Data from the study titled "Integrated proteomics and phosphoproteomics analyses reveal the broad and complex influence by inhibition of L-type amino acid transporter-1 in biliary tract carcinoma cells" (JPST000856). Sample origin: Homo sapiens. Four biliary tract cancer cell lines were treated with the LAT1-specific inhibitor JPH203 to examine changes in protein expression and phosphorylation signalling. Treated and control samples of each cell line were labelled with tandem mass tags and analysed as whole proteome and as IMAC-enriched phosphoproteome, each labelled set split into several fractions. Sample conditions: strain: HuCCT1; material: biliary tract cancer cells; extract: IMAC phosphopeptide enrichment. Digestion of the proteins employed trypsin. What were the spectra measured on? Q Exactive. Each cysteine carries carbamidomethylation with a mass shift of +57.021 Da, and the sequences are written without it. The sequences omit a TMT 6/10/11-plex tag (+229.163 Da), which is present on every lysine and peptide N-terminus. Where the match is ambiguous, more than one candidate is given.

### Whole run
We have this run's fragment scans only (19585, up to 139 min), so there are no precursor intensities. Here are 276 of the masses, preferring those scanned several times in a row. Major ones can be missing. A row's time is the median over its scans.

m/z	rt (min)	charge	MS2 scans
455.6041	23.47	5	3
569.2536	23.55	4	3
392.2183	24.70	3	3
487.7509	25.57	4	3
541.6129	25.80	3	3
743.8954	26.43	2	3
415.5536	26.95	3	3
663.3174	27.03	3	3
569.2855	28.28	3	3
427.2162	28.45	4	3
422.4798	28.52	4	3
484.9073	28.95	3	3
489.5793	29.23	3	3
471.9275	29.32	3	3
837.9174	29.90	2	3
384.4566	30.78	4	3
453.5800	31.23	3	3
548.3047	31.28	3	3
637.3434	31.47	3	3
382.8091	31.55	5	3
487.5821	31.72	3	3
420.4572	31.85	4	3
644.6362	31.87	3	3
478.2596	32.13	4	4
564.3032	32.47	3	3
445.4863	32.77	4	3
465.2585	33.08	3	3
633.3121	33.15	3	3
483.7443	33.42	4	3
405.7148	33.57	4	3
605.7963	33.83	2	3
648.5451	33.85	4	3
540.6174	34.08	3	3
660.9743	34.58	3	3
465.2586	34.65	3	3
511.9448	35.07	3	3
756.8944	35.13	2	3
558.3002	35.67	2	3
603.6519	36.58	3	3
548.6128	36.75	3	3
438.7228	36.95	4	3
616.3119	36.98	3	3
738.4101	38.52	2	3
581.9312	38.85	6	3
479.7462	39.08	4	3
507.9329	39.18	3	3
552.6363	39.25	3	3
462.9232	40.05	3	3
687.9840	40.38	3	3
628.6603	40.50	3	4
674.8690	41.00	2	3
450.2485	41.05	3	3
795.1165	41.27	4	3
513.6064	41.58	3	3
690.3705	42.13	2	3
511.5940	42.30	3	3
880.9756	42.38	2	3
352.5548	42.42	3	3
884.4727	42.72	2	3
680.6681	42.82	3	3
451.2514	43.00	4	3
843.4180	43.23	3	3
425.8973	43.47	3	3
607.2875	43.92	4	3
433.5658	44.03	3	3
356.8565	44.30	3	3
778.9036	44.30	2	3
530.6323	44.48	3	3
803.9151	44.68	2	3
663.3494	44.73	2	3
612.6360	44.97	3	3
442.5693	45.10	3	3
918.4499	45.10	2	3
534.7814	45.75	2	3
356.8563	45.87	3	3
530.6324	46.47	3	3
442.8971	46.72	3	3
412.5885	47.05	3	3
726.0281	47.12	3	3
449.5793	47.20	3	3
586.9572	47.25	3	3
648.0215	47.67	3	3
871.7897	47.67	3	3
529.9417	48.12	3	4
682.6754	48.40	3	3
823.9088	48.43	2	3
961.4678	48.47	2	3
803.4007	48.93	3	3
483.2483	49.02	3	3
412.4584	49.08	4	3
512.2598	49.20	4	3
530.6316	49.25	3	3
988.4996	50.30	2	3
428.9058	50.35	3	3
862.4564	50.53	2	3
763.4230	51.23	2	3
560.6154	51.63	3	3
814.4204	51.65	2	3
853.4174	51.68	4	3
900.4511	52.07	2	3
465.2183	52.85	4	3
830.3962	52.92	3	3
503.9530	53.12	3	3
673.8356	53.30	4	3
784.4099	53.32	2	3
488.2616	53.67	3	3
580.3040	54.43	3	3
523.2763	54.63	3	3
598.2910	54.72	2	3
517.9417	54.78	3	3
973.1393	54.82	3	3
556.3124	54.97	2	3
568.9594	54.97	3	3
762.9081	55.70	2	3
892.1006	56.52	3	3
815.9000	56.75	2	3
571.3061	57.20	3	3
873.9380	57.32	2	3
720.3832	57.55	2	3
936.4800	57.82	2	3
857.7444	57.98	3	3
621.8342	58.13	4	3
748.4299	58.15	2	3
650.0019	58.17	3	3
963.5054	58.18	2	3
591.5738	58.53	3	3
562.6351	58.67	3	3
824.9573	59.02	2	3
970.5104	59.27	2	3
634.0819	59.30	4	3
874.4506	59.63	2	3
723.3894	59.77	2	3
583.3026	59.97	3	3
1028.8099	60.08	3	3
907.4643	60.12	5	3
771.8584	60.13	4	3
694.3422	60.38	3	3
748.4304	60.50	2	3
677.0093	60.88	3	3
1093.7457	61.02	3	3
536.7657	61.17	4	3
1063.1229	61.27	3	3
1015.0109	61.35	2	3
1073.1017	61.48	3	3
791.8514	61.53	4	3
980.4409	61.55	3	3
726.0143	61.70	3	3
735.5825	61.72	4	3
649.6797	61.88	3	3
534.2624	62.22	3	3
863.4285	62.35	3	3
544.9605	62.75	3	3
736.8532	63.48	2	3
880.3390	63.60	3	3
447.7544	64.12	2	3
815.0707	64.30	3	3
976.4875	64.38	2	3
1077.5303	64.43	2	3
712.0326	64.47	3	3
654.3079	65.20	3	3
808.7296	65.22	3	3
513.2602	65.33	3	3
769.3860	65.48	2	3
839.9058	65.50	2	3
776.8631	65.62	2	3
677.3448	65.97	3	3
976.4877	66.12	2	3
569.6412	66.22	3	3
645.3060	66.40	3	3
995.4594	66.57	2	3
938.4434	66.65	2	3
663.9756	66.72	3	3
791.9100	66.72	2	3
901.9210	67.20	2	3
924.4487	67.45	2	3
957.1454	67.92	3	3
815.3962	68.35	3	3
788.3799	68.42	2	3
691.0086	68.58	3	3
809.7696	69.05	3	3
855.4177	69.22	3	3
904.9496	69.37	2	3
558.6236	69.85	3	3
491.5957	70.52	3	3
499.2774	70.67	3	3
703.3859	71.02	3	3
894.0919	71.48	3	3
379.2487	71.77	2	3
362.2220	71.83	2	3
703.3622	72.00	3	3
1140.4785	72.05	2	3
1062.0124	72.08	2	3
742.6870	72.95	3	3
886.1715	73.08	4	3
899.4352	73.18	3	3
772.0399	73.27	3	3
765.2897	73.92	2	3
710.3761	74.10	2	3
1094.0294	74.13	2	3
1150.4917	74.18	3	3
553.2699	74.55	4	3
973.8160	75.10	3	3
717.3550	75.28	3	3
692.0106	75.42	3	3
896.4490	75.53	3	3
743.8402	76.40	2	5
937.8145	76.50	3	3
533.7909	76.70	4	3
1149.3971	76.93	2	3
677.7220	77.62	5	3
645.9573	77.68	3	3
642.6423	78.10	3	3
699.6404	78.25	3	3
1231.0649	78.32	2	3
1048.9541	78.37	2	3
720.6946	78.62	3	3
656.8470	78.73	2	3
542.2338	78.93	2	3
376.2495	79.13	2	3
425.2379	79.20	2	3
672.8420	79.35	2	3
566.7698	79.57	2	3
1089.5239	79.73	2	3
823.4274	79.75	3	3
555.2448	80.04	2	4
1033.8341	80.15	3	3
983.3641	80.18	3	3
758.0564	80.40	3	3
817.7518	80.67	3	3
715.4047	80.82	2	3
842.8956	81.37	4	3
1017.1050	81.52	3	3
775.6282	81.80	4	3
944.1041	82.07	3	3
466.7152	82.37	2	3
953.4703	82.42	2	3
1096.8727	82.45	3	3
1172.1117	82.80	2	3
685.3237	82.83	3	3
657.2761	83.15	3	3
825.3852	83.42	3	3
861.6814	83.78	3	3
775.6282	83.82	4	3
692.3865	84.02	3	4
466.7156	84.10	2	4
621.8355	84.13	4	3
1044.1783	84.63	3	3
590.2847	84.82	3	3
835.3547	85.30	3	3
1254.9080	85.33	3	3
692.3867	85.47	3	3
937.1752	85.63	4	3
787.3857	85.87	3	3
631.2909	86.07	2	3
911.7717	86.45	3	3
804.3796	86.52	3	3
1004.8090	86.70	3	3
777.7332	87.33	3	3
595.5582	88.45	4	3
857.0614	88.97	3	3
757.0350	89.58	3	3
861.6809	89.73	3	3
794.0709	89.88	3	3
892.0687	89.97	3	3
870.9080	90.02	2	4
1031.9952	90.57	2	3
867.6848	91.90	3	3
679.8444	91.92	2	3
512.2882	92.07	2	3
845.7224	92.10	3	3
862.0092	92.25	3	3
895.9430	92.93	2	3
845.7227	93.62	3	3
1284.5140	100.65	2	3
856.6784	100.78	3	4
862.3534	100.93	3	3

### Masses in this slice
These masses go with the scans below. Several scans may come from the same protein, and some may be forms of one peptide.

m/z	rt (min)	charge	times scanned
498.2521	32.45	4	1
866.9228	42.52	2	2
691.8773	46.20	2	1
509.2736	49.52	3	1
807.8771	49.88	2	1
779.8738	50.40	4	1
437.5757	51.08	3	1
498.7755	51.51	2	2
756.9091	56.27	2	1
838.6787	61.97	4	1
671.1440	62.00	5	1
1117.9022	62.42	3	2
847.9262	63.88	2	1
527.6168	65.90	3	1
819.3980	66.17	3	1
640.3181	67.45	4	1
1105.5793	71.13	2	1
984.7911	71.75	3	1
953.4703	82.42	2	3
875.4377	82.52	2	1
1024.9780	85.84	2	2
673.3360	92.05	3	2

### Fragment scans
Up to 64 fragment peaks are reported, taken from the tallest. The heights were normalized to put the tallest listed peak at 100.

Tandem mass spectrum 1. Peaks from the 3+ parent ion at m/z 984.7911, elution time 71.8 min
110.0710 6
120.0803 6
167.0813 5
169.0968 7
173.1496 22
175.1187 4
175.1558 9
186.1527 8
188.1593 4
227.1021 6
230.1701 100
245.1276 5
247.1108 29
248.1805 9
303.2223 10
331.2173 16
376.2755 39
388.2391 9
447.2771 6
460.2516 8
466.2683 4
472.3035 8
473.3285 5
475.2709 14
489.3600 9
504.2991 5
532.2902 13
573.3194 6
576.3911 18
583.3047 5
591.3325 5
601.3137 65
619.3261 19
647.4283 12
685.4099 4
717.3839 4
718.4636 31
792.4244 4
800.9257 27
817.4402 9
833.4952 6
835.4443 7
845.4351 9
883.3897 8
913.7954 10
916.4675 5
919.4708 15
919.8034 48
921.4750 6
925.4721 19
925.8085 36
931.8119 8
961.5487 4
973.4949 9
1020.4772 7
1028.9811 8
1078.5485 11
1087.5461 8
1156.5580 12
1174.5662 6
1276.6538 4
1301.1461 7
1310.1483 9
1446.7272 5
Likeliest peptide: TGSGS(+79.97)PFAGNS(+79.97)PAREGEQDAASLK
Conf.: 99%
Source protein: Zinc finger CCCH domain-containing protein 4 (ZC3H4, Q9UPT8)
Assigned peaks: {"y1": 376.2755, "y2": 489.3600, "y3": 576.3911, "y4": 647.4283, "y5": 718.4636, "y6": 833.4952, "y7": 961.5487, "y10": 1276.6538, "y13 2+": 800.9257, "b1": 331.2173, "b2": 388.2391, "b3": 475.2709, "b4": 532.2902, "y14-H3PO4 2+": 835.4443, "y19-H3PO4 2+": 1078.5485, "b5-H3PO4": 601.3137, "b7-H3PO4": 845.4351, "b8-H3PO4": 916.4675, "b9-H3PO4": 973.4949, "b10-H3PO4": 1087.5461, "a1": 303.2223, "a3": 447.2771, "a4": 504.2991, "int PA": 169.0968, "int PF": 245.1276, "immonium F": 120.0803, "tag ion": 230.1701}

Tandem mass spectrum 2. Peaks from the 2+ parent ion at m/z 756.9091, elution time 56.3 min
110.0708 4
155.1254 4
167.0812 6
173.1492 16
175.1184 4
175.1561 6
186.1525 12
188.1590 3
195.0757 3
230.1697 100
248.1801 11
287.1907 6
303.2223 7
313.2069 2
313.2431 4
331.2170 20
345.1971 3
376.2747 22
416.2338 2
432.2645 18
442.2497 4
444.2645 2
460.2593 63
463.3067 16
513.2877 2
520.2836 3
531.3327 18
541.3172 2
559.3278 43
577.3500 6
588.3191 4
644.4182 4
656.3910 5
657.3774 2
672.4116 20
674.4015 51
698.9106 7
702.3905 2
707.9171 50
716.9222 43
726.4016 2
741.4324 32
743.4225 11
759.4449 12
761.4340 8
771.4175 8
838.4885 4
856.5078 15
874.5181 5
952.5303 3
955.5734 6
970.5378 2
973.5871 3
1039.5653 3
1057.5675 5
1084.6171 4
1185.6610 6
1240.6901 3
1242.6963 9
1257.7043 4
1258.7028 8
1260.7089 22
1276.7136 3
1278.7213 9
Likeliest peptide: TEVLS(+79.97)PNSK
Conf.: 99%
Source protein: Histone-lysine N-methyltransferase 2C (KMT2C, Q8NEZ4)
Assigned peaks: {"y1": 376.2747, "y2": 463.3067, "y3": 577.3500, "y4": 674.4015, "b1": 331.2170, "b2": 460.2593, "b3": 559.3278, "b4": 672.4116, "y4-H2O": 656.3910, "y4-NH3": 657.3774, "y5-H3PO4": 743.4225, "y6-H3PO4": 856.5078, "y7-H3PO4": 955.5734, "y8-H3PO4": 1084.6171, "b2-H2O": 442.2497, "b3-H2O": 541.3172, "b5-H3PO4": 741.4324, "b6-H3PO4": 838.4885, "b7-H3PO4": 952.5303, "b8-H3PO4": 1039.5653, "a1": 303.2223, "a2": 432.2645, "a3": 531.3327, "a4": 644.4182, "p-H3PO4 2+": 707.9171, "tag ion": 230.1697}

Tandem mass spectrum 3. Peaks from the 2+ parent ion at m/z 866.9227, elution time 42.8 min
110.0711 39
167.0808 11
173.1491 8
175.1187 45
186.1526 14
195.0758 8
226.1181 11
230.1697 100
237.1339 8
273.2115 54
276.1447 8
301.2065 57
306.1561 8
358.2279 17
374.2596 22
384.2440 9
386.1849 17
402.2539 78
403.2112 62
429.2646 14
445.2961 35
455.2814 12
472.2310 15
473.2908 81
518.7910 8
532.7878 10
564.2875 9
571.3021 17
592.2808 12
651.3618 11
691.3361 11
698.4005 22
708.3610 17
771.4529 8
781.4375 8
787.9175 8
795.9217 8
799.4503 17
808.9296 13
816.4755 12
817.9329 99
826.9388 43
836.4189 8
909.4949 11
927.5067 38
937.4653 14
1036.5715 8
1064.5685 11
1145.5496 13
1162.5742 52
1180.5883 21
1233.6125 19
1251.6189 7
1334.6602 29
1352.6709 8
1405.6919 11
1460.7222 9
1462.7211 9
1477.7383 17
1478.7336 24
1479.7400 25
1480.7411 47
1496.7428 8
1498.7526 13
Likeliest peptide: ATAPQTQHVS(+79.97)PMR
Conf.: 99%
Source protein: Elongation factor 1-delta (EEF1D, P29692)
Assigned peaks: {"y1": 175.1187, "y2": 306.1561, "y3": 403.2112, "b1": 301.2065, "b2": 402.2539, "b3": 473.2908, "b5": 698.4005, "b6": 799.4503, "b7": 927.5067, "b8": 1064.5685, "b8 2+": 532.7878, "y3-NH3": 386.1849, "y4-H3PO4": 472.2310, "y5-H3PO4": 571.3021, "y6-H3PO4": 708.3610, "y7-H3PO4": 836.4189, "y8-H3PO4": 937.4653, "y10-H3PO4": 1162.5742, "y11-H3PO4": 1233.6125, "y12-H3PO4": 1334.6602, "b2-H2O": 384.2440, "b3-H2O": 455.2814, "b6-H2O": 781.4375, "b7-H2O": 909.4949, "a1": 273.2115, "a2": 374.2596, "a3": 445.2961, "a6": 771.4529, "a8": 1036.5715, "p-H3PO4 2+": 817.9329, "int PQ": 226.1181, "int HV": 237.1339, "int PQTQH": 592.2808, "immonium H": 110.0711, "tag ion": 230.1697}

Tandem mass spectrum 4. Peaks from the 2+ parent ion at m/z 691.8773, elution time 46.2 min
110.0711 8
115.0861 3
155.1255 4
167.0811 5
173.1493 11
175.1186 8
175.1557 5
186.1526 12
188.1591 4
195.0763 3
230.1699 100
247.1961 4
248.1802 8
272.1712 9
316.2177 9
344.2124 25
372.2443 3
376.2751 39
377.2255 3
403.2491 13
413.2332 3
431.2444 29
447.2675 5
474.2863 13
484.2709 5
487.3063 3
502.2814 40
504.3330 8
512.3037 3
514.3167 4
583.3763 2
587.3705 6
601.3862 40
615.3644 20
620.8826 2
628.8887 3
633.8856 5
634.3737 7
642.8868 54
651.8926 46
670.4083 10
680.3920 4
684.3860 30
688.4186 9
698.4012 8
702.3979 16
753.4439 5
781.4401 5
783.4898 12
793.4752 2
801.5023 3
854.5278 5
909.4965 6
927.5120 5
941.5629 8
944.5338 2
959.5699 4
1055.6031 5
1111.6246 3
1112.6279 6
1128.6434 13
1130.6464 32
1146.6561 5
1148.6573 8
Likeliest peptide: NSAIS(+79.97)PQK
Conf.: 99%
Source protein: Zinc finger protein 644 (ZNF644, Q9H582)
Assigned peaks: {"y1": 376.2751, "y2": 504.3330, "y3": 601.3862, "b1": 344.2124, "b2": 431.2444, "b3": 502.2814, "b4": 615.3644, "y2-NH3": 487.3063, "y3-H2O": 583.3763, "y4-H3PO4": 670.4083, "y5-H3PO4": 783.4898, "y6-H3PO4": 854.5278, "y7-H3PO4": 941.5629, "b2-H2O": 413.2332, "b3-H2O": 484.2709, "b5-H3PO4": 684.3860, "b6-H3PO4": 781.4401, "b7-H3PO4": 909.4965, "a1": 316.2177, "a2": 403.2491, "a3": 474.2863, "a4": 587.3705, "p-H3PO4 2+": 642.8868, "tag ion": 230.1699}

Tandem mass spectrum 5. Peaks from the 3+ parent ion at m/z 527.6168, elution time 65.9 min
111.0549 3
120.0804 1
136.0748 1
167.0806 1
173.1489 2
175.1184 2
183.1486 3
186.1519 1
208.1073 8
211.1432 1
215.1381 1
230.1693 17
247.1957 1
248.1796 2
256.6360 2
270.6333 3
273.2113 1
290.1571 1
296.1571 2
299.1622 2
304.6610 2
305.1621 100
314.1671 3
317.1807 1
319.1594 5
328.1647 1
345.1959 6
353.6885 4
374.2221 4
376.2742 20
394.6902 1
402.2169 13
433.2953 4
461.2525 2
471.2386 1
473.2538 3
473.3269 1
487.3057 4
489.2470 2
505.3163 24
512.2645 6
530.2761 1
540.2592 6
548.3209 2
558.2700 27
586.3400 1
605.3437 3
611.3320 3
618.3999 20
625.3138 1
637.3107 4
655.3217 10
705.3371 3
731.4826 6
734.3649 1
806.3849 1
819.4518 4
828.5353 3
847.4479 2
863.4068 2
Likeliest peptide: DGSS(+79.97)PPLLEK
Conf.: 98%
Source protein: BCL-6 corepressor (BCOR, Q6W2J9)
Assigned peaks: {"y1": 376.2742, "y2": 505.3163, "y3": 618.3999, "y4": 731.4826, "y5": 828.5353, "b1": 345.1959, "b2": 402.2169, "b3": 489.2470, "y2-H2O": 487.3057, "b3-H2O": 471.2386, "b4-H3PO4": 558.2700, "b5-H3PO4": 655.3217, "a2": 374.2221, "a3": 461.2525, "tag ion": 230.1693}

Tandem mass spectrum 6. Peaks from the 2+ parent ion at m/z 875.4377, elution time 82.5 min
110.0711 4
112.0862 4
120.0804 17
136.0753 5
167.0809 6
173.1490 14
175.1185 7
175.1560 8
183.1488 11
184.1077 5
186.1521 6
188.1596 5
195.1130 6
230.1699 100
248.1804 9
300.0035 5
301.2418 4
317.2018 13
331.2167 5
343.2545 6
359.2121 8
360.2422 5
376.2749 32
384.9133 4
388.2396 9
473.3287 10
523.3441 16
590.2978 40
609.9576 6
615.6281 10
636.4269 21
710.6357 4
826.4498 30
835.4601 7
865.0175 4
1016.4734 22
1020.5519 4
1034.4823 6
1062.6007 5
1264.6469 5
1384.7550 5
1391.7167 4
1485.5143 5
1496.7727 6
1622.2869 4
Likeliest peptide: SASDLS(+79.97)EDLFK
Conf.: 99%
Source protein: RNA polymerase-associated protein RTF1 homolog (RTF1, Q92541)
Assigned peaks: {"y1": 376.2749, "y2": 523.3441, "y3": 636.4269, "b1": 317.2018, "b2": 388.2396, "b4": 590.2978, "y7-H3PO4": 1062.6007, "b8-H3PO4": 1016.4734, "a2": 360.2422, "p-H3PO4 2+": 826.4498, "immonium F": 120.0804, "tag ion": 230.1699}

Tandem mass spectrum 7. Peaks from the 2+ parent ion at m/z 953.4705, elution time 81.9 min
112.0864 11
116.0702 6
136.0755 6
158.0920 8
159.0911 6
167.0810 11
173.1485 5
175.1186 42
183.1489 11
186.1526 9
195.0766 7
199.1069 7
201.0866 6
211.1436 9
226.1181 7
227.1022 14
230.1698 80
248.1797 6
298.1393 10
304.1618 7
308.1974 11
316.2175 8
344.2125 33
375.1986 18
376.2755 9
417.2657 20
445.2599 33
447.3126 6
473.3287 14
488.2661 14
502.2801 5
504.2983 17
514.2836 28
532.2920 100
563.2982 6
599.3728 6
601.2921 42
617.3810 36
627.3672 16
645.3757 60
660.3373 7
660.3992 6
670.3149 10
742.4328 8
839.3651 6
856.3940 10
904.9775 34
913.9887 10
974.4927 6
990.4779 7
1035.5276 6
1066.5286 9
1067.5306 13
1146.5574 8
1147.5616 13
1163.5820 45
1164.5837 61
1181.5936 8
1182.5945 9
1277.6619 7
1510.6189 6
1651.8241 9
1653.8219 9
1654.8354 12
Likeliest peptide: NTSLPPLWS(+79.97)PEAER
Conf.: 99%
Source protein: Nuclear pore complex protein Nup153 (NUP153, P49790)
Assigned peaks: {"y1": 175.1186, "y2": 304.1618, "y3": 375.1986, "y5": 601.2921, "b1": 344.2125, "b2": 445.2599, "b3": 532.2920, "b4": 645.3757, "b5": 742.4328, "y1-NH3": 158.0920, "y6-H3PO4": 670.3149, "y7-H3PO4": 856.3940, "y9-H3PO4": 1066.5286, "y10-H3PO4": 1163.5820, "b3-H2O": 514.2836, "b4-H2O": 627.3672, "a1": 316.2175, "a2": 417.2657, "a3": 504.2983, "a4": 617.3810, "int LP-CO": 183.1489, "int PE-CO": 199.1069, "int EA": 201.0866, "int LP": 211.1436, "int PE": 227.1022, "int PEA": 298.1393, "int LPP": 308.1974, "immonium R-NH3": 112.0864, "immonium W": 159.0911, "tag ion": 230.1698, "y10-H3PO4 M+1": 1164.5837}

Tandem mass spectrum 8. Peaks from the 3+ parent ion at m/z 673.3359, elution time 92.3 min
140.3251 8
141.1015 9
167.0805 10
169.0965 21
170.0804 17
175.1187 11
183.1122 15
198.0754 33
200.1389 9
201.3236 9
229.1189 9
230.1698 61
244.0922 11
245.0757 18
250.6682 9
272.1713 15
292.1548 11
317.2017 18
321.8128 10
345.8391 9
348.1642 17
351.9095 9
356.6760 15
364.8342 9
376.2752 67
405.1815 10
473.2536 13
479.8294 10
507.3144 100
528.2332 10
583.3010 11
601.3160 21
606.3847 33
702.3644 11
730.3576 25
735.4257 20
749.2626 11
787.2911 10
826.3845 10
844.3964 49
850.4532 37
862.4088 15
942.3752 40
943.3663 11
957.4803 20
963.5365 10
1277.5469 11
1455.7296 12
Likeliest peptide: SSS(+79.97)QENLLDEVMK
Conf.: 60%
Could also be: SS(+79.97)SQENLLDEVMK 35%
Positional isomers that this scan does not fully resolve.
Source protein: Girdin (CCDC88A, Q3V6T2)
Assigned peaks under the best match: {"y1": 376.2752, "y2": 507.3144, "y3": 606.3847, "y4": 735.4257, "y5": 850.4532, "y6": 963.5365, "b1": 317.2017, "b6": 942.3752, "b3-H3PO4": 473.2536, "b4-H3PO4": 601.3160, "b5-H3PO4": 730.3576, "b6-H3PO4": 844.3964, "b7-H3PO4": 957.4803, "int LD": 229.1189, "int EN": 244.0922, "int DE": 245.0757, "tag ion": 230.1698}

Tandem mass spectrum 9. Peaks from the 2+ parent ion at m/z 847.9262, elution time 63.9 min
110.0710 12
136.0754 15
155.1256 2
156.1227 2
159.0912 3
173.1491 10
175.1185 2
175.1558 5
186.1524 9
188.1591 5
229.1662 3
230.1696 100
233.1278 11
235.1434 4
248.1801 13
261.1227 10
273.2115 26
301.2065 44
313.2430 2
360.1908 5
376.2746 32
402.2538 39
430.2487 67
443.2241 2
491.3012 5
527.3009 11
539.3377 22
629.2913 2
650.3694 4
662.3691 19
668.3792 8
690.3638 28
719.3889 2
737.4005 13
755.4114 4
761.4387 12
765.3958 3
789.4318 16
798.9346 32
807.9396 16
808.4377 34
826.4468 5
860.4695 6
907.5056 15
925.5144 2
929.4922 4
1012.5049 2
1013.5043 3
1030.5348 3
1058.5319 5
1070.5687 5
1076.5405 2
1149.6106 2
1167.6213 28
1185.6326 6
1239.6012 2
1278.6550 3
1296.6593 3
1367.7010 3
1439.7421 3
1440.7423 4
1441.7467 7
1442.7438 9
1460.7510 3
Likeliest peptide: AEPYVAS(+79.97)EYK
Conf.: 99%
Source protein: Dedicator of cytokinesis protein 9 (DOCK9, Q9BZ29)
Assigned peaks: {"y1": 376.2746, "y2": 539.3377, "y3": 668.3792, "b1": 301.2065, "b2": 430.2487, "b3": 527.3009, "b4": 690.3638, "b5": 789.4318, "b6": 860.4695, "y3-H2O": 650.3694, "y4-H3PO4": 737.4005, "y5-H3PO4": 808.4377, "y6-H3PO4": 907.5056, "y7-H3PO4": 1070.5687, "y8-H3PO4": 1167.6213, "y9-H3PO4": 1296.6593, "b7-H3PO4": 929.4922, "b8-H3PO4": 1058.5319, "a1": 273.2115, "a2": 402.2538, "a4": 662.3691, "a5": 761.4387, "p-H3PO4 2+": 798.9346, "int PY-CO": 233.1278, "int PY": 261.1227, "int PYV": 360.1908, "immonium Y": 136.0754, "tag ion": 230.1696}

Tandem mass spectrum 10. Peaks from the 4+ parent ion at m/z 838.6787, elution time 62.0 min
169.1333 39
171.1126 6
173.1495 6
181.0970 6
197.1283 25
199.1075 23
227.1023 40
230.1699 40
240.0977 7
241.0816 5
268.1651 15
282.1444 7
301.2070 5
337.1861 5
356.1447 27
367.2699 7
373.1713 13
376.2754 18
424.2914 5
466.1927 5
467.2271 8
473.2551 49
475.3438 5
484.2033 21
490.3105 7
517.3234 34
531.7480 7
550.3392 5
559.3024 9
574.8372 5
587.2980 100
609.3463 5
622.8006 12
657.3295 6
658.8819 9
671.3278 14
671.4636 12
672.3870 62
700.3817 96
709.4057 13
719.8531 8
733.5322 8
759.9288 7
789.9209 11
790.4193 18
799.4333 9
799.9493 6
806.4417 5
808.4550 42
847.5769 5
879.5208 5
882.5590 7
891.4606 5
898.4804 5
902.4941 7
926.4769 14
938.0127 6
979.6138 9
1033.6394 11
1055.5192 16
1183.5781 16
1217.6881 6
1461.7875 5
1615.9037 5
Likeliest peptide: AGDNIPEEQPVASTPTTVS(+79.97)DGENKK
Conf.: 99%
Source protein: Thioredoxin-related transmembrane protein 2 (TMX2, Q9Y320)
Assigned peaks: {"y1": 376.2754, "y2": 733.5322, "y2 2+": 367.2699, "y3": 847.5769, "y3 2+": 424.2914, "y5": 1033.6394, "y5 2+": 517.3234, "y6 2+": 574.8372, "b1": 301.2070, "b3": 473.2551, "b4": 587.2980, "b5": 700.3817, "b7": 926.4769, "b8": 1055.5192, "b9": 1183.5781, "y7-H3PO4": 1217.6881, "y7-H3PO4 2+": 609.3463, "y8-H3PO4 2+": 658.8819, "y9-H3PO4 2+": 709.4057, "y10-H3PO4 2+": 759.9288, "y11-H3PO4": 1615.9037, "y11-H3PO4 2+": 808.4550, "y13-H3PO4 2+": 902.4941, "y14-H3PO4 2+": 938.0127, "a4": 559.3024, "a5": 672.3870, "a7": 898.4804, "int PV-CO": 169.1333, "int VA": 171.1126, "int TP-H2O": 181.0970, "int PV": 197.1283, "int TP": 199.1075, "int PE": 227.1023, "int PVA": 268.1651, "int PEE": 356.1447, "int PEEQ": 484.2033, "tag ion": 230.1699}

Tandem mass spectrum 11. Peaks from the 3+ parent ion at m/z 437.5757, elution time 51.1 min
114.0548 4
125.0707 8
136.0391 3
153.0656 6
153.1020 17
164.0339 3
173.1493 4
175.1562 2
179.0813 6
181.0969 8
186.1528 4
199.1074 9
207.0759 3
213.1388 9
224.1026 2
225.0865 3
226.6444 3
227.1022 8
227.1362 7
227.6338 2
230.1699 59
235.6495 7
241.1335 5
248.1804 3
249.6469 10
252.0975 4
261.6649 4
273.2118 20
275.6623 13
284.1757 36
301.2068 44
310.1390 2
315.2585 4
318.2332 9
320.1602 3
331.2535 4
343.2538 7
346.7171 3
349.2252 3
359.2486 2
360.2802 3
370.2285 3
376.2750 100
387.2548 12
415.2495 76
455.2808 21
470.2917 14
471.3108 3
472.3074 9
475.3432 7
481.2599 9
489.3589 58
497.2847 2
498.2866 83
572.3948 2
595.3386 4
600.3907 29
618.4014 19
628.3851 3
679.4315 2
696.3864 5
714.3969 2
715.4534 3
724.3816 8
Likeliest peptide: ANT(+79.97)PELK
Conf.: 99%
Source protein: Protein ECT2 (ECT2, Q9H8V3)
Assigned peaks: {"y1": 376.2750, "y2": 489.3589, "y3": 618.4014, "y4": 715.4534, "b1": 301.2068, "b2": 415.2495, "y1-NH3": 359.2486, "y3-H2O": 600.3907, "y4-H2O 2+": 349.2252, "b3-H3PO4": 498.2866, "b4-H3PO4": 595.3386, "b5-H3PO4": 724.3816, "a1": 273.2118, "a2": 387.2548, "int PE-CO": 199.1074, "int PE": 227.1022, "tag ion": 230.1699}

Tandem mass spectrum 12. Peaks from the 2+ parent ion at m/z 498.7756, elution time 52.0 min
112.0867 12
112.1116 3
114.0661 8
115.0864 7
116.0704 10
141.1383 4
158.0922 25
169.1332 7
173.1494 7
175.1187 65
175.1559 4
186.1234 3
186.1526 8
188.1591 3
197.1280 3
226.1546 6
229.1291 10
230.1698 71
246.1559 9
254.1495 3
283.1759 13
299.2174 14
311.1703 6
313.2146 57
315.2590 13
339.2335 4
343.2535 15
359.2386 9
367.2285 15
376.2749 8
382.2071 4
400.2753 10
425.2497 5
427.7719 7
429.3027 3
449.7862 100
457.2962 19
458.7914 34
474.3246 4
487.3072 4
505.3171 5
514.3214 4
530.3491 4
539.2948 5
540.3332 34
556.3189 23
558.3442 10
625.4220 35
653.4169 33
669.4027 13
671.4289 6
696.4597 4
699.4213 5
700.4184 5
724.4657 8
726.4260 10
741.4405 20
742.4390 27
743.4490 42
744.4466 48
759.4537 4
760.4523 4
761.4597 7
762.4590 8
Likeliest peptide: LGGT(+79.97)LAR
Conf.: 99%
Source protein: Alpha-parvin (PARVA, Q9NVD7) (or a close relative)
Assigned peaks: {"y1": 175.1187, "y2": 246.1559, "y3": 359.2386, "b1": 343.2535, "b2": 400.2753, "b3": 457.2962, "y1-NH3": 158.0922, "y2-NH3": 229.1291, "y6-H3PO4": 556.3189, "b4-H3PO4": 540.3332, "b5-H3PO4": 653.4169, "a1": 315.2590, "a3": 429.3027, "p-H3PO4 2+": 449.7862, "immonium R-NH3": 112.0867, "tag ion": 230.1698}

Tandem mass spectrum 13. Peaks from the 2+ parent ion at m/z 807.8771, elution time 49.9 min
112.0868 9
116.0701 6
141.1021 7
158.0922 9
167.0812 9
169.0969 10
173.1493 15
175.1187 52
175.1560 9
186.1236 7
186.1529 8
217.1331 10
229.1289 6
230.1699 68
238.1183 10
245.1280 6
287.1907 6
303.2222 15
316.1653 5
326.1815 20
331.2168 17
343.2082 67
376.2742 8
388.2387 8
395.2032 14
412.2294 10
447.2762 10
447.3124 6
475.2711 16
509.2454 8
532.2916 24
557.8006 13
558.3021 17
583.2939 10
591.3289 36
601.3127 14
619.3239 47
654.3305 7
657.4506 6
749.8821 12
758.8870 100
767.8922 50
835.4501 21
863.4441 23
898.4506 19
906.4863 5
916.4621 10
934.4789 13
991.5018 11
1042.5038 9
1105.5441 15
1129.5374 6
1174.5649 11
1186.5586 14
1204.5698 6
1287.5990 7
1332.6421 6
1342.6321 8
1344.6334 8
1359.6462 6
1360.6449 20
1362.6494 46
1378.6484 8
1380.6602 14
Compared with scan 1, this peptide measures about 1337.61 Da lighter. The peaks in common include that scan's b1, b2, b3 and b4.
Likeliest peptide: TGSGSPFAGNS(+79.97)PAR
Conf.: 99%
Source protein: Zinc finger CCCH domain-containing protein 4 (ZC3H4, Q9UPT8)
Assigned peaks: {"y1": 175.1187, "y3": 343.2082, "b1": 331.2168, "b2": 388.2387, "b3": 475.2711, "b4": 532.2916, "b5": 619.3239, "b7": 863.4441, "b8": 934.4789, "b9": 991.5018, "b10": 1105.5441, "y1-NH3": 158.0922, "y2-NH3": 229.1289, "y3-NH3": 326.1815, "y4-H3PO4": 412.2294, "y6-H3PO4": 583.2939, "y7-H3PO4": 654.3305, "y9-H3PO4": 898.4506, "y11-H3PO4": 1042.5038, "y12-H3PO4": 1129.5374, "y13-H3PO4": 1186.5586, "b5-H2O": 601.3127, "b8-H2O": 916.4621, "b11-H3PO4": 1174.5649, "a1": 303.2222, "a3": 447.2762, "a5": 591.3289, "a7": 835.4501, "a8": 906.4863, "p-H3PO4 2+": 758.8870, "int PA-CO": 141.1021, "int PA": 169.0969, "int PF-CO": 217.1331, "int PF": 245.1280, "int PFA": 316.1653, "immonium R-NH3": 112.0868, "tag ion": 230.1699}

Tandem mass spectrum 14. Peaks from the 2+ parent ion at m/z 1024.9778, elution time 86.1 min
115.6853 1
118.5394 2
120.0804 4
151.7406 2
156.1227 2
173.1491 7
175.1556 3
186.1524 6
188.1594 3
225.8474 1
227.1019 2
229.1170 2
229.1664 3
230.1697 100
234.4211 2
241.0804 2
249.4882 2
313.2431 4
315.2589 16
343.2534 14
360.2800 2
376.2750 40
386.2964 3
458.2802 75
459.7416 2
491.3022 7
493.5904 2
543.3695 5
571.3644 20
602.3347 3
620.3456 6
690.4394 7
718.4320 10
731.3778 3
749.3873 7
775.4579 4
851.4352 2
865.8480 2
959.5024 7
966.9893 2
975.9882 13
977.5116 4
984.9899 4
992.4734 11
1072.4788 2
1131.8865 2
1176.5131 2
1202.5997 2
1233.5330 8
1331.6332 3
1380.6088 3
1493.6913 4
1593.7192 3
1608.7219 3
Likeliest peptide: IDLFGS(+79.97)DNEEEDK
Conf.: 99%
Source protein: Elongation factor 1-delta (EEF1D, P29692)
Assigned peaks: {"y1": 376.2750, "y2": 491.3022, "y3": 620.3456, "y4": 749.3873, "y6": 992.4734, "b1": 343.2534, "b2": 458.2802, "b3": 571.3644, "b4": 718.4320, "b5": 775.4579, "y3-H2O": 602.3347, "y4-H2O": 731.3778, "y8-H3PO4": 1176.5131, "y9-H3PO4": 1233.5330, "y10-H3PO4": 1380.6088, "y11-H3PO4": 1493.6913, "y12-H3PO4": 1608.7219, "b7-H3PO4": 959.5024, "b10-H3PO4": 1331.6332, "a1": 315.2589, "a3": 543.3695, "a4": 690.4394, "p-H3PO4 2+": 975.9882, "int DL": 229.1170, "immonium F": 120.0804, "tag ion": 230.1697}

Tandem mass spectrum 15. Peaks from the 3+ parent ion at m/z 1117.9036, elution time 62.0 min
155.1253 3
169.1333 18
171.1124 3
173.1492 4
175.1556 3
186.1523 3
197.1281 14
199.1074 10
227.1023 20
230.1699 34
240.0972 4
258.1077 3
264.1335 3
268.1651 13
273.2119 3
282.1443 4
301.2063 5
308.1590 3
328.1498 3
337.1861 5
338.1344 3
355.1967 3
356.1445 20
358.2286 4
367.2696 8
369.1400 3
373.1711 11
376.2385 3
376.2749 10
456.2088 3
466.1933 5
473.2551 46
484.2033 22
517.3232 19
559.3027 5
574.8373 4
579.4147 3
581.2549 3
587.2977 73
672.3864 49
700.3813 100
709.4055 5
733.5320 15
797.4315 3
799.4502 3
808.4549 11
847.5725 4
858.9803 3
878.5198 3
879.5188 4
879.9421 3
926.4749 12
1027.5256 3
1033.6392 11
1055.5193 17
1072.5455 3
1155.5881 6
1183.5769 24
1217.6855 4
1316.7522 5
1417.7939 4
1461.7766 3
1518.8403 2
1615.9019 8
The same neutral mass as scan 10, at another charge and at about the same time. The peaks in common include that scan's b9, y1, y2, y2 2+, y3, y5, y5 2+ and y6 2+.
Likeliest peptide: AGDNIPEEQPVASTPTTVS(+79.97)DGENKK
Conf.: 95%
Source protein: Thioredoxin-related transmembrane protein 2 (TMX2, Q9Y320)
Assigned peaks: {"y1": 376.2749, "y2": 733.5320, "y2 2+": 367.2696, "y3": 847.5725, "y5": 1033.6392, "y5 2+": 517.3232, "y6 2+": 574.8373, "b1": 301.2063, "b2": 358.2286, "b3": 473.2551, "b4": 587.2977, "b5": 700.3813, "b6": 797.4315, "b7": 926.4749, "b8": 1055.5193, "b9": 1183.5769, "y7-H3PO4": 1217.6855, "y8-H3PO4": 1316.7522, "y9-H3PO4": 1417.7939, "y9-H3PO4 2+": 709.4055, "y10-H3PO4": 1518.8403, "y11-H3PO4": 1615.9019, "y11-H3PO4 2+": 808.4549, "y12-H3PO4 2+": 858.9803, "y15-H2O 2+": 1027.5256, "a1": 273.2119, "a4": 559.3027, "a5": 672.3864, "a9": 1155.5881, "int PV-CO": 169.1333, "int VA": 171.1124, "int PV": 197.1281, "int TP": 199.1074, "int PE": 227.1023, "int EQ-H2O": 240.0972, "int EQ": 258.1077, "int PVA": 268.1651, "int PEE-H2O": 338.1344, "int PVAS": 355.1967, "int PEE": 356.1445, "int PEEQ": 484.2033, "int PEEQP": 581.2549, "tag ion": 230.1699}

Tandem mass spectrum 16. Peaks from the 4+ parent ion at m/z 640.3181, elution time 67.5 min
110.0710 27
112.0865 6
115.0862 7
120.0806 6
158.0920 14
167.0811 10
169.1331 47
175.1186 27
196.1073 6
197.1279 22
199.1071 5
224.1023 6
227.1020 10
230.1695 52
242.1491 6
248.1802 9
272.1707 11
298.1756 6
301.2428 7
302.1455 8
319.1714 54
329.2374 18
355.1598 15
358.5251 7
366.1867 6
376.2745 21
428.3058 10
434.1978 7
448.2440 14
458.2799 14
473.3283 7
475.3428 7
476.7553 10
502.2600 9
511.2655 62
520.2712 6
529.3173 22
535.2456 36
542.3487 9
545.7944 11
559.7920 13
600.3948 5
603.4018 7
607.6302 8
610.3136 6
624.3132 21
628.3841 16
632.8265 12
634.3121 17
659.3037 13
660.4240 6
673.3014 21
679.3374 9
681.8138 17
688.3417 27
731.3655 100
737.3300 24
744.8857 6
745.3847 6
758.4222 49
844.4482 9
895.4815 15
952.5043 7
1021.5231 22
Likeliest peptide: VVNTDHGS(+79.97)PEQLQIPVTDSGR
Conf.: 99%
Source protein: Splicing regulator SDE2 (SDE2, Q6IQ49)
Assigned peaks: {"y1": 175.1186, "y3": 319.1714, "y4": 434.1978, "y5": 535.2456, "y6": 634.3121, "y7": 731.3655, "y7 2+": 366.1867, "y8": 844.4482, "b1": 329.2374, "b2": 428.3058, "b3": 542.3487, "b5": 758.4222, "b6": 895.4815, "b6 2+": 448.2440, "b7": 952.5043, "b7 2+": 476.7553, "b10 2+": 673.3014, "b11 2+": 737.3300, "y1-NH3": 158.0920, "y3-NH3": 302.1455, "b8-H3PO4": 1021.5231, "b8-H3PO4 2+": 511.2655, "b9-H3PO4 2+": 559.7920, "b10-H3PO4 2+": 624.3132, "b11-H3PO4 2+": 688.3417, "b12-H3PO4 2+": 744.8857, "a1": 301.2428, "int PV-CO": 169.1331, "int PV": 197.1279, "int PE-CO": 199.1071, "int PE": 227.1020, "int QL": 242.1491, "int PVT": 298.1756, "int PEQ": 355.1598, "immonium H": 110.0710, "immonium R-NH3": 112.0865, "tag ion": 230.1695, "b12-H3PO4 2+ M+1": 745.3847}

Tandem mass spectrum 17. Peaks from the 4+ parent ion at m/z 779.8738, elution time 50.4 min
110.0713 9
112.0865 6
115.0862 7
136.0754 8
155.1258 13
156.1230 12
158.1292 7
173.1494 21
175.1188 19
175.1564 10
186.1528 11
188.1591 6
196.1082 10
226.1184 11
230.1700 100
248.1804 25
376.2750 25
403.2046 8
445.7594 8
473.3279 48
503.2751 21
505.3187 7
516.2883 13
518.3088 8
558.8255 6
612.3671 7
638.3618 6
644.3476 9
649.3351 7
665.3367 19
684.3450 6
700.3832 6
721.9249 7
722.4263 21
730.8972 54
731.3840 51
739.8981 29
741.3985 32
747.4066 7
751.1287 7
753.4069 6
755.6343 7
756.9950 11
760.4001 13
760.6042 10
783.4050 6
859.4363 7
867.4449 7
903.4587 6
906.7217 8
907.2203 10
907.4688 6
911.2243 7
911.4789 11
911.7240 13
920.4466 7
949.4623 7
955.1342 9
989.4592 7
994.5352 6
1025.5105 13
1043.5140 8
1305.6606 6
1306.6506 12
Likeliest peptide: GMKDDKEEEEDGTGS(+79.97)PQLNNR
Conf.: 95%
Source protein: Beta-arrestin-1 (ARRB1, P49407)
Assigned peaks: {"y1": 175.1188, "y3": 403.2046, "y4": 516.2883, "y5": 644.3476, "y6": 741.3985, "b4 2+": 445.7594, "b5 2+": 503.2751, "b11 3+": 665.3367, "b12 3+": 684.3450, "y8-H3PO4": 867.4449, "y10-H3PO4": 1025.5105, "immonium R-NH3": 112.0865, "tag ion": 230.1700}

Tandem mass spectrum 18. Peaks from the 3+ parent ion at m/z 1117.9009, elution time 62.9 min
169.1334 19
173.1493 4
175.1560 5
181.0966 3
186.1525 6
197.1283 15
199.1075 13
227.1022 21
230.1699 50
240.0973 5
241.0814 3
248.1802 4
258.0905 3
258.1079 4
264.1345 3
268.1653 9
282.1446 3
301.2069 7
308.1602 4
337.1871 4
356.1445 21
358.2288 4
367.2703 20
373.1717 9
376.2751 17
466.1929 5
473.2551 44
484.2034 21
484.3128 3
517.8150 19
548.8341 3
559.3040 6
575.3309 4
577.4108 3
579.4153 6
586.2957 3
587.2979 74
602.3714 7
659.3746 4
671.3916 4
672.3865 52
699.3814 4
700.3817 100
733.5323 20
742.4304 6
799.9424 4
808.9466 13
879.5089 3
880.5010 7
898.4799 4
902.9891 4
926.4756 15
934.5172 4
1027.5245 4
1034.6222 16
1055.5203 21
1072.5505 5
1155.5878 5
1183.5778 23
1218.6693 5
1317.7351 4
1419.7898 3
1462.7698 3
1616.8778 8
Likeliest peptide: AGDNIPEEQPVAST(+79.97)PTTVSDGENKK
Conf.: 35%
Could also be: AGDNIPEEQPVAS(+79.97)TPTTVSDGENKK 25%; AGDNIPEEQPVASTPT(+79.97)TVSDGENKK 10%; AGDNIPEEQPVASTPTT(+79.97)VSDGENKK 10%; something else 20%
Positional isomers that this scan does not fully resolve.
Source protein: Thioredoxin-related transmembrane protein 2 (TMX2, Q9Y320)
Assigned peaks under the best match: {"y1": 376.2751, "y2": 733.5323, "y2 2+": 367.2703, "b1": 301.2069, "b2": 358.2288, "b3": 473.2551, "b4": 587.2979, "b5": 700.3817, "b7": 926.4756, "b8": 1055.5203, "b9": 1183.5778, "y7-NH3": 1218.6693, "y8-NH3": 1317.7351, "y8-NH3 2+": 659.3746, "y11-NH3": 1616.8778, "y11-NH3 2+": 808.9466, "y15-H2O 2+": 1027.5245, "a4": 559.3040, "a5": 672.3865, "a7": 898.4799, "a9": 1155.5878, "int PV-CO": 169.1334, "int PT-H2O": 181.0966, "int PV": 197.1283, "int PT": 199.1075, "int PE": 227.1022, "int EQ-H2O": 240.0973, "int EQ": 258.1079, "int PVA": 268.1653, "int PEE": 356.1445, "int PEEQ": 484.2034, "tag ion": 230.1699}

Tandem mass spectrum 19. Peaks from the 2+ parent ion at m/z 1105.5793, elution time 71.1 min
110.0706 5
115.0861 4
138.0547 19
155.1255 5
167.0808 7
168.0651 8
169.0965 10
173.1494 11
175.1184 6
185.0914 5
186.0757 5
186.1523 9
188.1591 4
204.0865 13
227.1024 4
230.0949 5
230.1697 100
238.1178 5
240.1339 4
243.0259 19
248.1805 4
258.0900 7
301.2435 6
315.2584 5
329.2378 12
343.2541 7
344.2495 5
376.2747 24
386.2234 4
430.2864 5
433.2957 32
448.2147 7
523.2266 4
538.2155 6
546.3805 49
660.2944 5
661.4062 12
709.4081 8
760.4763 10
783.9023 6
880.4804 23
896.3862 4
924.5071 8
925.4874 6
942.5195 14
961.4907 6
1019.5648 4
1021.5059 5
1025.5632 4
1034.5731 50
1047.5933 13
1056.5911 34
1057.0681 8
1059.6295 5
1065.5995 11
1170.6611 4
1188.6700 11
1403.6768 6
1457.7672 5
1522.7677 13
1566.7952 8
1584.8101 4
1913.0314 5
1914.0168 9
Likeliest peptide: VTS(+79.97)RGPDEEAVVDLGK
Conf.: 95%
Could also be: VT(+79.97)SRGPDEEAVVDLGK 5%
Positional isomers that this scan does not fully resolve.
Source protein: a variant or close relative of Sodium bicarbonate cotransporter 3 (SLC4A7, Q9Y6M7)
Assigned peaks under the best match: {"y1": 376.2747, "y2": 433.2957, "y3": 546.3805, "y4": 661.4062, "y5": 760.4763, "y8": 1059.6295, "y9": 1188.6700, "y12": 1457.7672, "b1": 329.2378, "b2": 430.2864, "y9-H2O": 1170.6611, "b7-H3PO4": 924.5071, "b13-H3PO4": 1566.7952, "b13-H3PO4 2+": 783.9023, "a1": 301.2435, "p-H3PO4 2+": 1056.5911, "tag ion": 230.1697}

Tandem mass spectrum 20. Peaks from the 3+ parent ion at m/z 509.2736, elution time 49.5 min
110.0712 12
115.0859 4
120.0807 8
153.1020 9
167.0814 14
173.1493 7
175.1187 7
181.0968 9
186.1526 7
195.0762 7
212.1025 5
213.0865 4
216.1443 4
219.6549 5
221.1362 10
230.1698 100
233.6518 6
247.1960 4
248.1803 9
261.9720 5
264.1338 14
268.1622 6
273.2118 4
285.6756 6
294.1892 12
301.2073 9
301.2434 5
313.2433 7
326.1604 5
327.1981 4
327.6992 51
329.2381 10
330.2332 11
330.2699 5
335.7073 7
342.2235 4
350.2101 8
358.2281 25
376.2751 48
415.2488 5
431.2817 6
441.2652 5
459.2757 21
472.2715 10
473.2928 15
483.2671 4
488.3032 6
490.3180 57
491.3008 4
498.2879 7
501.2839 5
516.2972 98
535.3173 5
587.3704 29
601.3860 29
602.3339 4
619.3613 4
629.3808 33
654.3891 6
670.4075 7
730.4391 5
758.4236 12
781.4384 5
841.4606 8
Likeliest peptide: QTGIET(+79.97)PNK
Conf.: 99%
Source protein: Nuclear pore complex protein Nup153 (NUP153, P49790)
Assigned peaks: {"y1": 376.2751, "y2": 490.3180, "y3": 587.3704, "y3 2+": 294.1892, "b1": 358.2281, "b2": 459.2757, "b3": 516.2972, "b4": 629.3808, "b5": 758.4236, "y2-NH3": 473.2928, "y3-NH3 2+": 285.6756, "y4-H3PO4": 670.4075, "y4-H3PO4 2+": 335.7073, "b2-H2O": 441.2652, "b3-H2O": 498.2879, "b6-H3PO4": 841.4606, "a1": 330.2332, "a2": 431.2817, "a3": 488.3032, "a4": 601.3860, "int PN": 212.1025, "tag ion": 230.1698}

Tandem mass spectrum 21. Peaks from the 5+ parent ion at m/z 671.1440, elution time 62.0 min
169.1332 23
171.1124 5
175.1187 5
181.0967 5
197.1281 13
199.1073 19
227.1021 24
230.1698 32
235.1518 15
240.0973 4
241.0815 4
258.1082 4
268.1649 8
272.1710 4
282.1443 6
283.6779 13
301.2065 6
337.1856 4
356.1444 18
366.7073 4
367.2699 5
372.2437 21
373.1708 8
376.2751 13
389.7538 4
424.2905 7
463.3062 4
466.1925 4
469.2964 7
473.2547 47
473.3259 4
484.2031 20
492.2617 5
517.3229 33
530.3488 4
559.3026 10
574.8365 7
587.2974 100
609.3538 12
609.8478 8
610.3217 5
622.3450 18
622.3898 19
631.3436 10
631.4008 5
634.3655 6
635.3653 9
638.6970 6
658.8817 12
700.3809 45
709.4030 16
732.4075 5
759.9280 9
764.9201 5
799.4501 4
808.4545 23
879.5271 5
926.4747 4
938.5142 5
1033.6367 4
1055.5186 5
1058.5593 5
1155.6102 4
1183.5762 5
The same neutral mass as scan 10, in a different charge state and at about the same time. Shared peaks include that scan's b8, b9, y1, y2 2+, y3 2+, y5, y5 2+ and y6 2+.
Likeliest peptide: AGDNIPEEQPVASTPTTVS(+79.97)DGENKK
Conf.: 95%
Source protein: Thioredoxin-related transmembrane protein 2 (TMX2, Q9Y320)
Assigned peaks: {"y1": 376.2751, "y2 2+": 367.2699, "y3 2+": 424.2905, "y5": 1033.6367, "y5 2+": 517.3229, "y6 2+": 574.8365, "b1": 301.2065, "b3": 473.2547, "b4": 587.2974, "b5": 700.3809, "b7": 926.4747, "b8": 1055.5186, "b9": 1183.5762, "y8-H3PO4 2+": 658.8817, "y9-H3PO4 2+": 709.4030, "y10-H3PO4 2+": 759.9280, "y11-H3PO4 2+": 808.4545, "a4": 559.3026, "int PV-CO": 169.1332, "int VA": 171.1124, "int TP-H2O": 181.0967, "int PV": 197.1281, "int TP": 199.1073, "int PE": 227.1021, "int EQ-H2O": 240.0973, "int EQ": 258.1082, "int PVA": 268.1649, "int PEE": 356.1444, "int PEEQ": 484.2031, "tag ion": 230.1698}

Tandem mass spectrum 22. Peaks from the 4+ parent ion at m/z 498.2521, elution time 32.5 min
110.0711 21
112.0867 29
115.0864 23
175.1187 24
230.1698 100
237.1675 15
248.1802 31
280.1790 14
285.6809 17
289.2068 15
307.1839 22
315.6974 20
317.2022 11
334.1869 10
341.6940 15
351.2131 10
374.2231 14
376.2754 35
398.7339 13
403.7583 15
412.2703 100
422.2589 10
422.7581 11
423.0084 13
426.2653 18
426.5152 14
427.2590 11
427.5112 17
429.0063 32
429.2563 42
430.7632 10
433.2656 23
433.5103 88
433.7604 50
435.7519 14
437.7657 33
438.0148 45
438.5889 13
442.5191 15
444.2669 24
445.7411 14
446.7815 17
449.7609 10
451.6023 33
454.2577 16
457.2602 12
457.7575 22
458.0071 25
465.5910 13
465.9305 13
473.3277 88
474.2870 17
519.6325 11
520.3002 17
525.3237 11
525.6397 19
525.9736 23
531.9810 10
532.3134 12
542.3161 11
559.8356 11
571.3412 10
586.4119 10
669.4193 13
Likeliest peptide: SGM(+15.99)RS(+79.97)RS(+79.97)PPRPK
Conf.: 95%
Source protein: Splicing factor Cactin (CACTIN, Q8WUQ7)
Assigned peaks: {"y1": 376.2754, "y2": 473.3277, "y2 2+": 237.1675, "y5 2+": 412.2703, "b1": 317.2022, "b2": 374.2231, "y5-NH3 2+": 403.7583, "y6-H3PO4 2+": 446.7815, "b3-CH4SO": 457.2602, "a1": 289.2068, "int PPR": 351.2131, "immonium R-NH3": 112.0867, "tag ion": 230.1698}

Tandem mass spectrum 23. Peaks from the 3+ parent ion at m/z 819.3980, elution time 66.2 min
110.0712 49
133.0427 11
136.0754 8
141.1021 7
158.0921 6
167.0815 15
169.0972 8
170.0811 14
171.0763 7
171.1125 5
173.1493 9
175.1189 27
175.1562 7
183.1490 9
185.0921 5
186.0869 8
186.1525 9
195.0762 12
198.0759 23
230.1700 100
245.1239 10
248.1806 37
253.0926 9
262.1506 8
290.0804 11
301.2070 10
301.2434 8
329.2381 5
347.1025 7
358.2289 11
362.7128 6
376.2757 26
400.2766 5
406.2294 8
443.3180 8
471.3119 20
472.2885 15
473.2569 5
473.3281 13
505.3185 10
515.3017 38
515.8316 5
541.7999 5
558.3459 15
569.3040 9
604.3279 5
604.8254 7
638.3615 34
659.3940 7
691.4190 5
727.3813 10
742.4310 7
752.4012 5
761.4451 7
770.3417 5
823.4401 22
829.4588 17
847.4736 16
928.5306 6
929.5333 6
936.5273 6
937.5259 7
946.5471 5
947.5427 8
Likeliest peptide: AGISTTSVCEGQIANPS(+79.97)PISR selected as M+2
Conf.: 95%
Could also be: AGISTTSVCEGQ(+0.98)IANPS(+79.97)PISR selected as M+1 5%
Either deamidation, or the instrument picked a heavier isotope.
Source protein: Protein FAM222B (FAM222B, Q8WU58)
Assigned peaks under the best match: {"y1": 175.1189, "y2": 262.1506, "y4": 472.2885, "b1": 301.2070, "b2": 358.2289, "b3": 471.3119, "b4": 558.3459, "b5": 659.3940, "b7": 847.4736, "b8": 946.5471, "y1-NH3": 158.0921, "y2-NH3": 245.1239, "y6-H3PO4": 638.3615, "y7-H3PO4": 752.4012, "y8-H3PO4": 823.4401, "y9-H3PO4": 936.5273, "b6-H2O": 742.4310, "b7-H2O": 829.4588, "b8-H2O": 928.5306, "a3": 443.3180, "int CEG": 347.1025, "immonium C(cam)": 133.0427, "tag ion": 230.1700, "b8-H2O M+1": 929.5333, "y9-H3PO4 M+1": 937.5259, "b8 M+1": 947.5427}

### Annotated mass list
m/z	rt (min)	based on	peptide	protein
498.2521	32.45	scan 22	SGM(+15.99)RS(+79.97)RS(+79.97)PPRPK	CACTIN
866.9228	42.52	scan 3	ATAPQTQHVS(+79.97)PMR	EEF1D
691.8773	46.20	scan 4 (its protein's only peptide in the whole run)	NSAIS(+79.97)PQK	ZNF644 (rests on one peptide)
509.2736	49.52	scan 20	QTGIET(+79.97)PNK	NUP153
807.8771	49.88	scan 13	TGSGSPFAGNS(+79.97)PAR	ZC3H4
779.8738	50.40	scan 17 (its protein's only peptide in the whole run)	GMKDDKEEEEDGTGS(+79.97)PQLNNR	ARRB1 (rests on one peptide)
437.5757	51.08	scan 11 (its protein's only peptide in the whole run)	ANT(+79.97)PELK	ECT2 (rests on one peptide)
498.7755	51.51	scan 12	LGGT(+79.97)LAR	PARVA (or a close relative)
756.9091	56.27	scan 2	TEVLS(+79.97)PNSK	KMT2C
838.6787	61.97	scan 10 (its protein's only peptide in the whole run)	AGDNIPEEQPVASTPTTVS(+79.97)DGENKK	TMX2 (rests on one peptide)
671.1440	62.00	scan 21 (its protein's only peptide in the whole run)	AGDNIPEEQPVASTPTTVS(+79.97)DGENKK	TMX2 (rests on one peptide)
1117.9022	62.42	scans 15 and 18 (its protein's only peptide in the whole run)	AGDNIPEEQPVASTPTTVS(+79.97)DGENKK	TMX2 (rests on one peptide)
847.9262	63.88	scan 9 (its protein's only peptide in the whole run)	AEPYVAS(+79.97)EYK	DOCK9 (rests on one peptide)
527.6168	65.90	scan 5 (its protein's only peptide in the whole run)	DGSS(+79.97)PPLLEK	BCOR (rests on one peptide)
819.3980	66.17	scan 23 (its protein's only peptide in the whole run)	AGISTTSVCEGQIANPS(+79.97)PISR selected as M+2	FAM222B (rests on one peptide)
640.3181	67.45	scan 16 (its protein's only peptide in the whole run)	VVNTDHGS(+79.97)PEQLQIPVTDSGR	SDE2 (rests on one peptide)
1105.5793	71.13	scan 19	VTS(+79.97)RGPDEEAVVDLGK (site uncertain)	a variant or close relative of SLC4A7
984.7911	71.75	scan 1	TGSGS(+79.97)PFAGNS(+79.97)PAREGEQDAASLK	ZC3H4
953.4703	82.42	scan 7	NTSLPPLWS(+79.97)PEAER	NUP153
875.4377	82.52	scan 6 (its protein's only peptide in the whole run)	SASDLS(+79.97)EDLFK	RTF1 (rests on one peptide)
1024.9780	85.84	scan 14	IDLFGS(+79.97)DNEEEDK	EEF1D
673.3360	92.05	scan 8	SSS(+79.97)QENLLDEVMK (site uncertain)	CCDC88A

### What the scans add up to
- Scans 1 and 13: 2 peptides of Zinc finger CCCH domain-containing protein 4 (ZC3H4, Q9UPT8). These scans cover residues 1265-1288 of its 1303 residues.
- Scans 3 and 14: 2 peptides of Elongation factor 1-delta (EEF1D, P29692). These scans cover residues 124-136 and 157-169 of its 281 residues.
- Scans 7 and 20: 2 peptides of Nuclear pore complex protein Nup153 (NUP153, P49790). These scans cover residues 201-214 and 694-702 of its 1475 residues.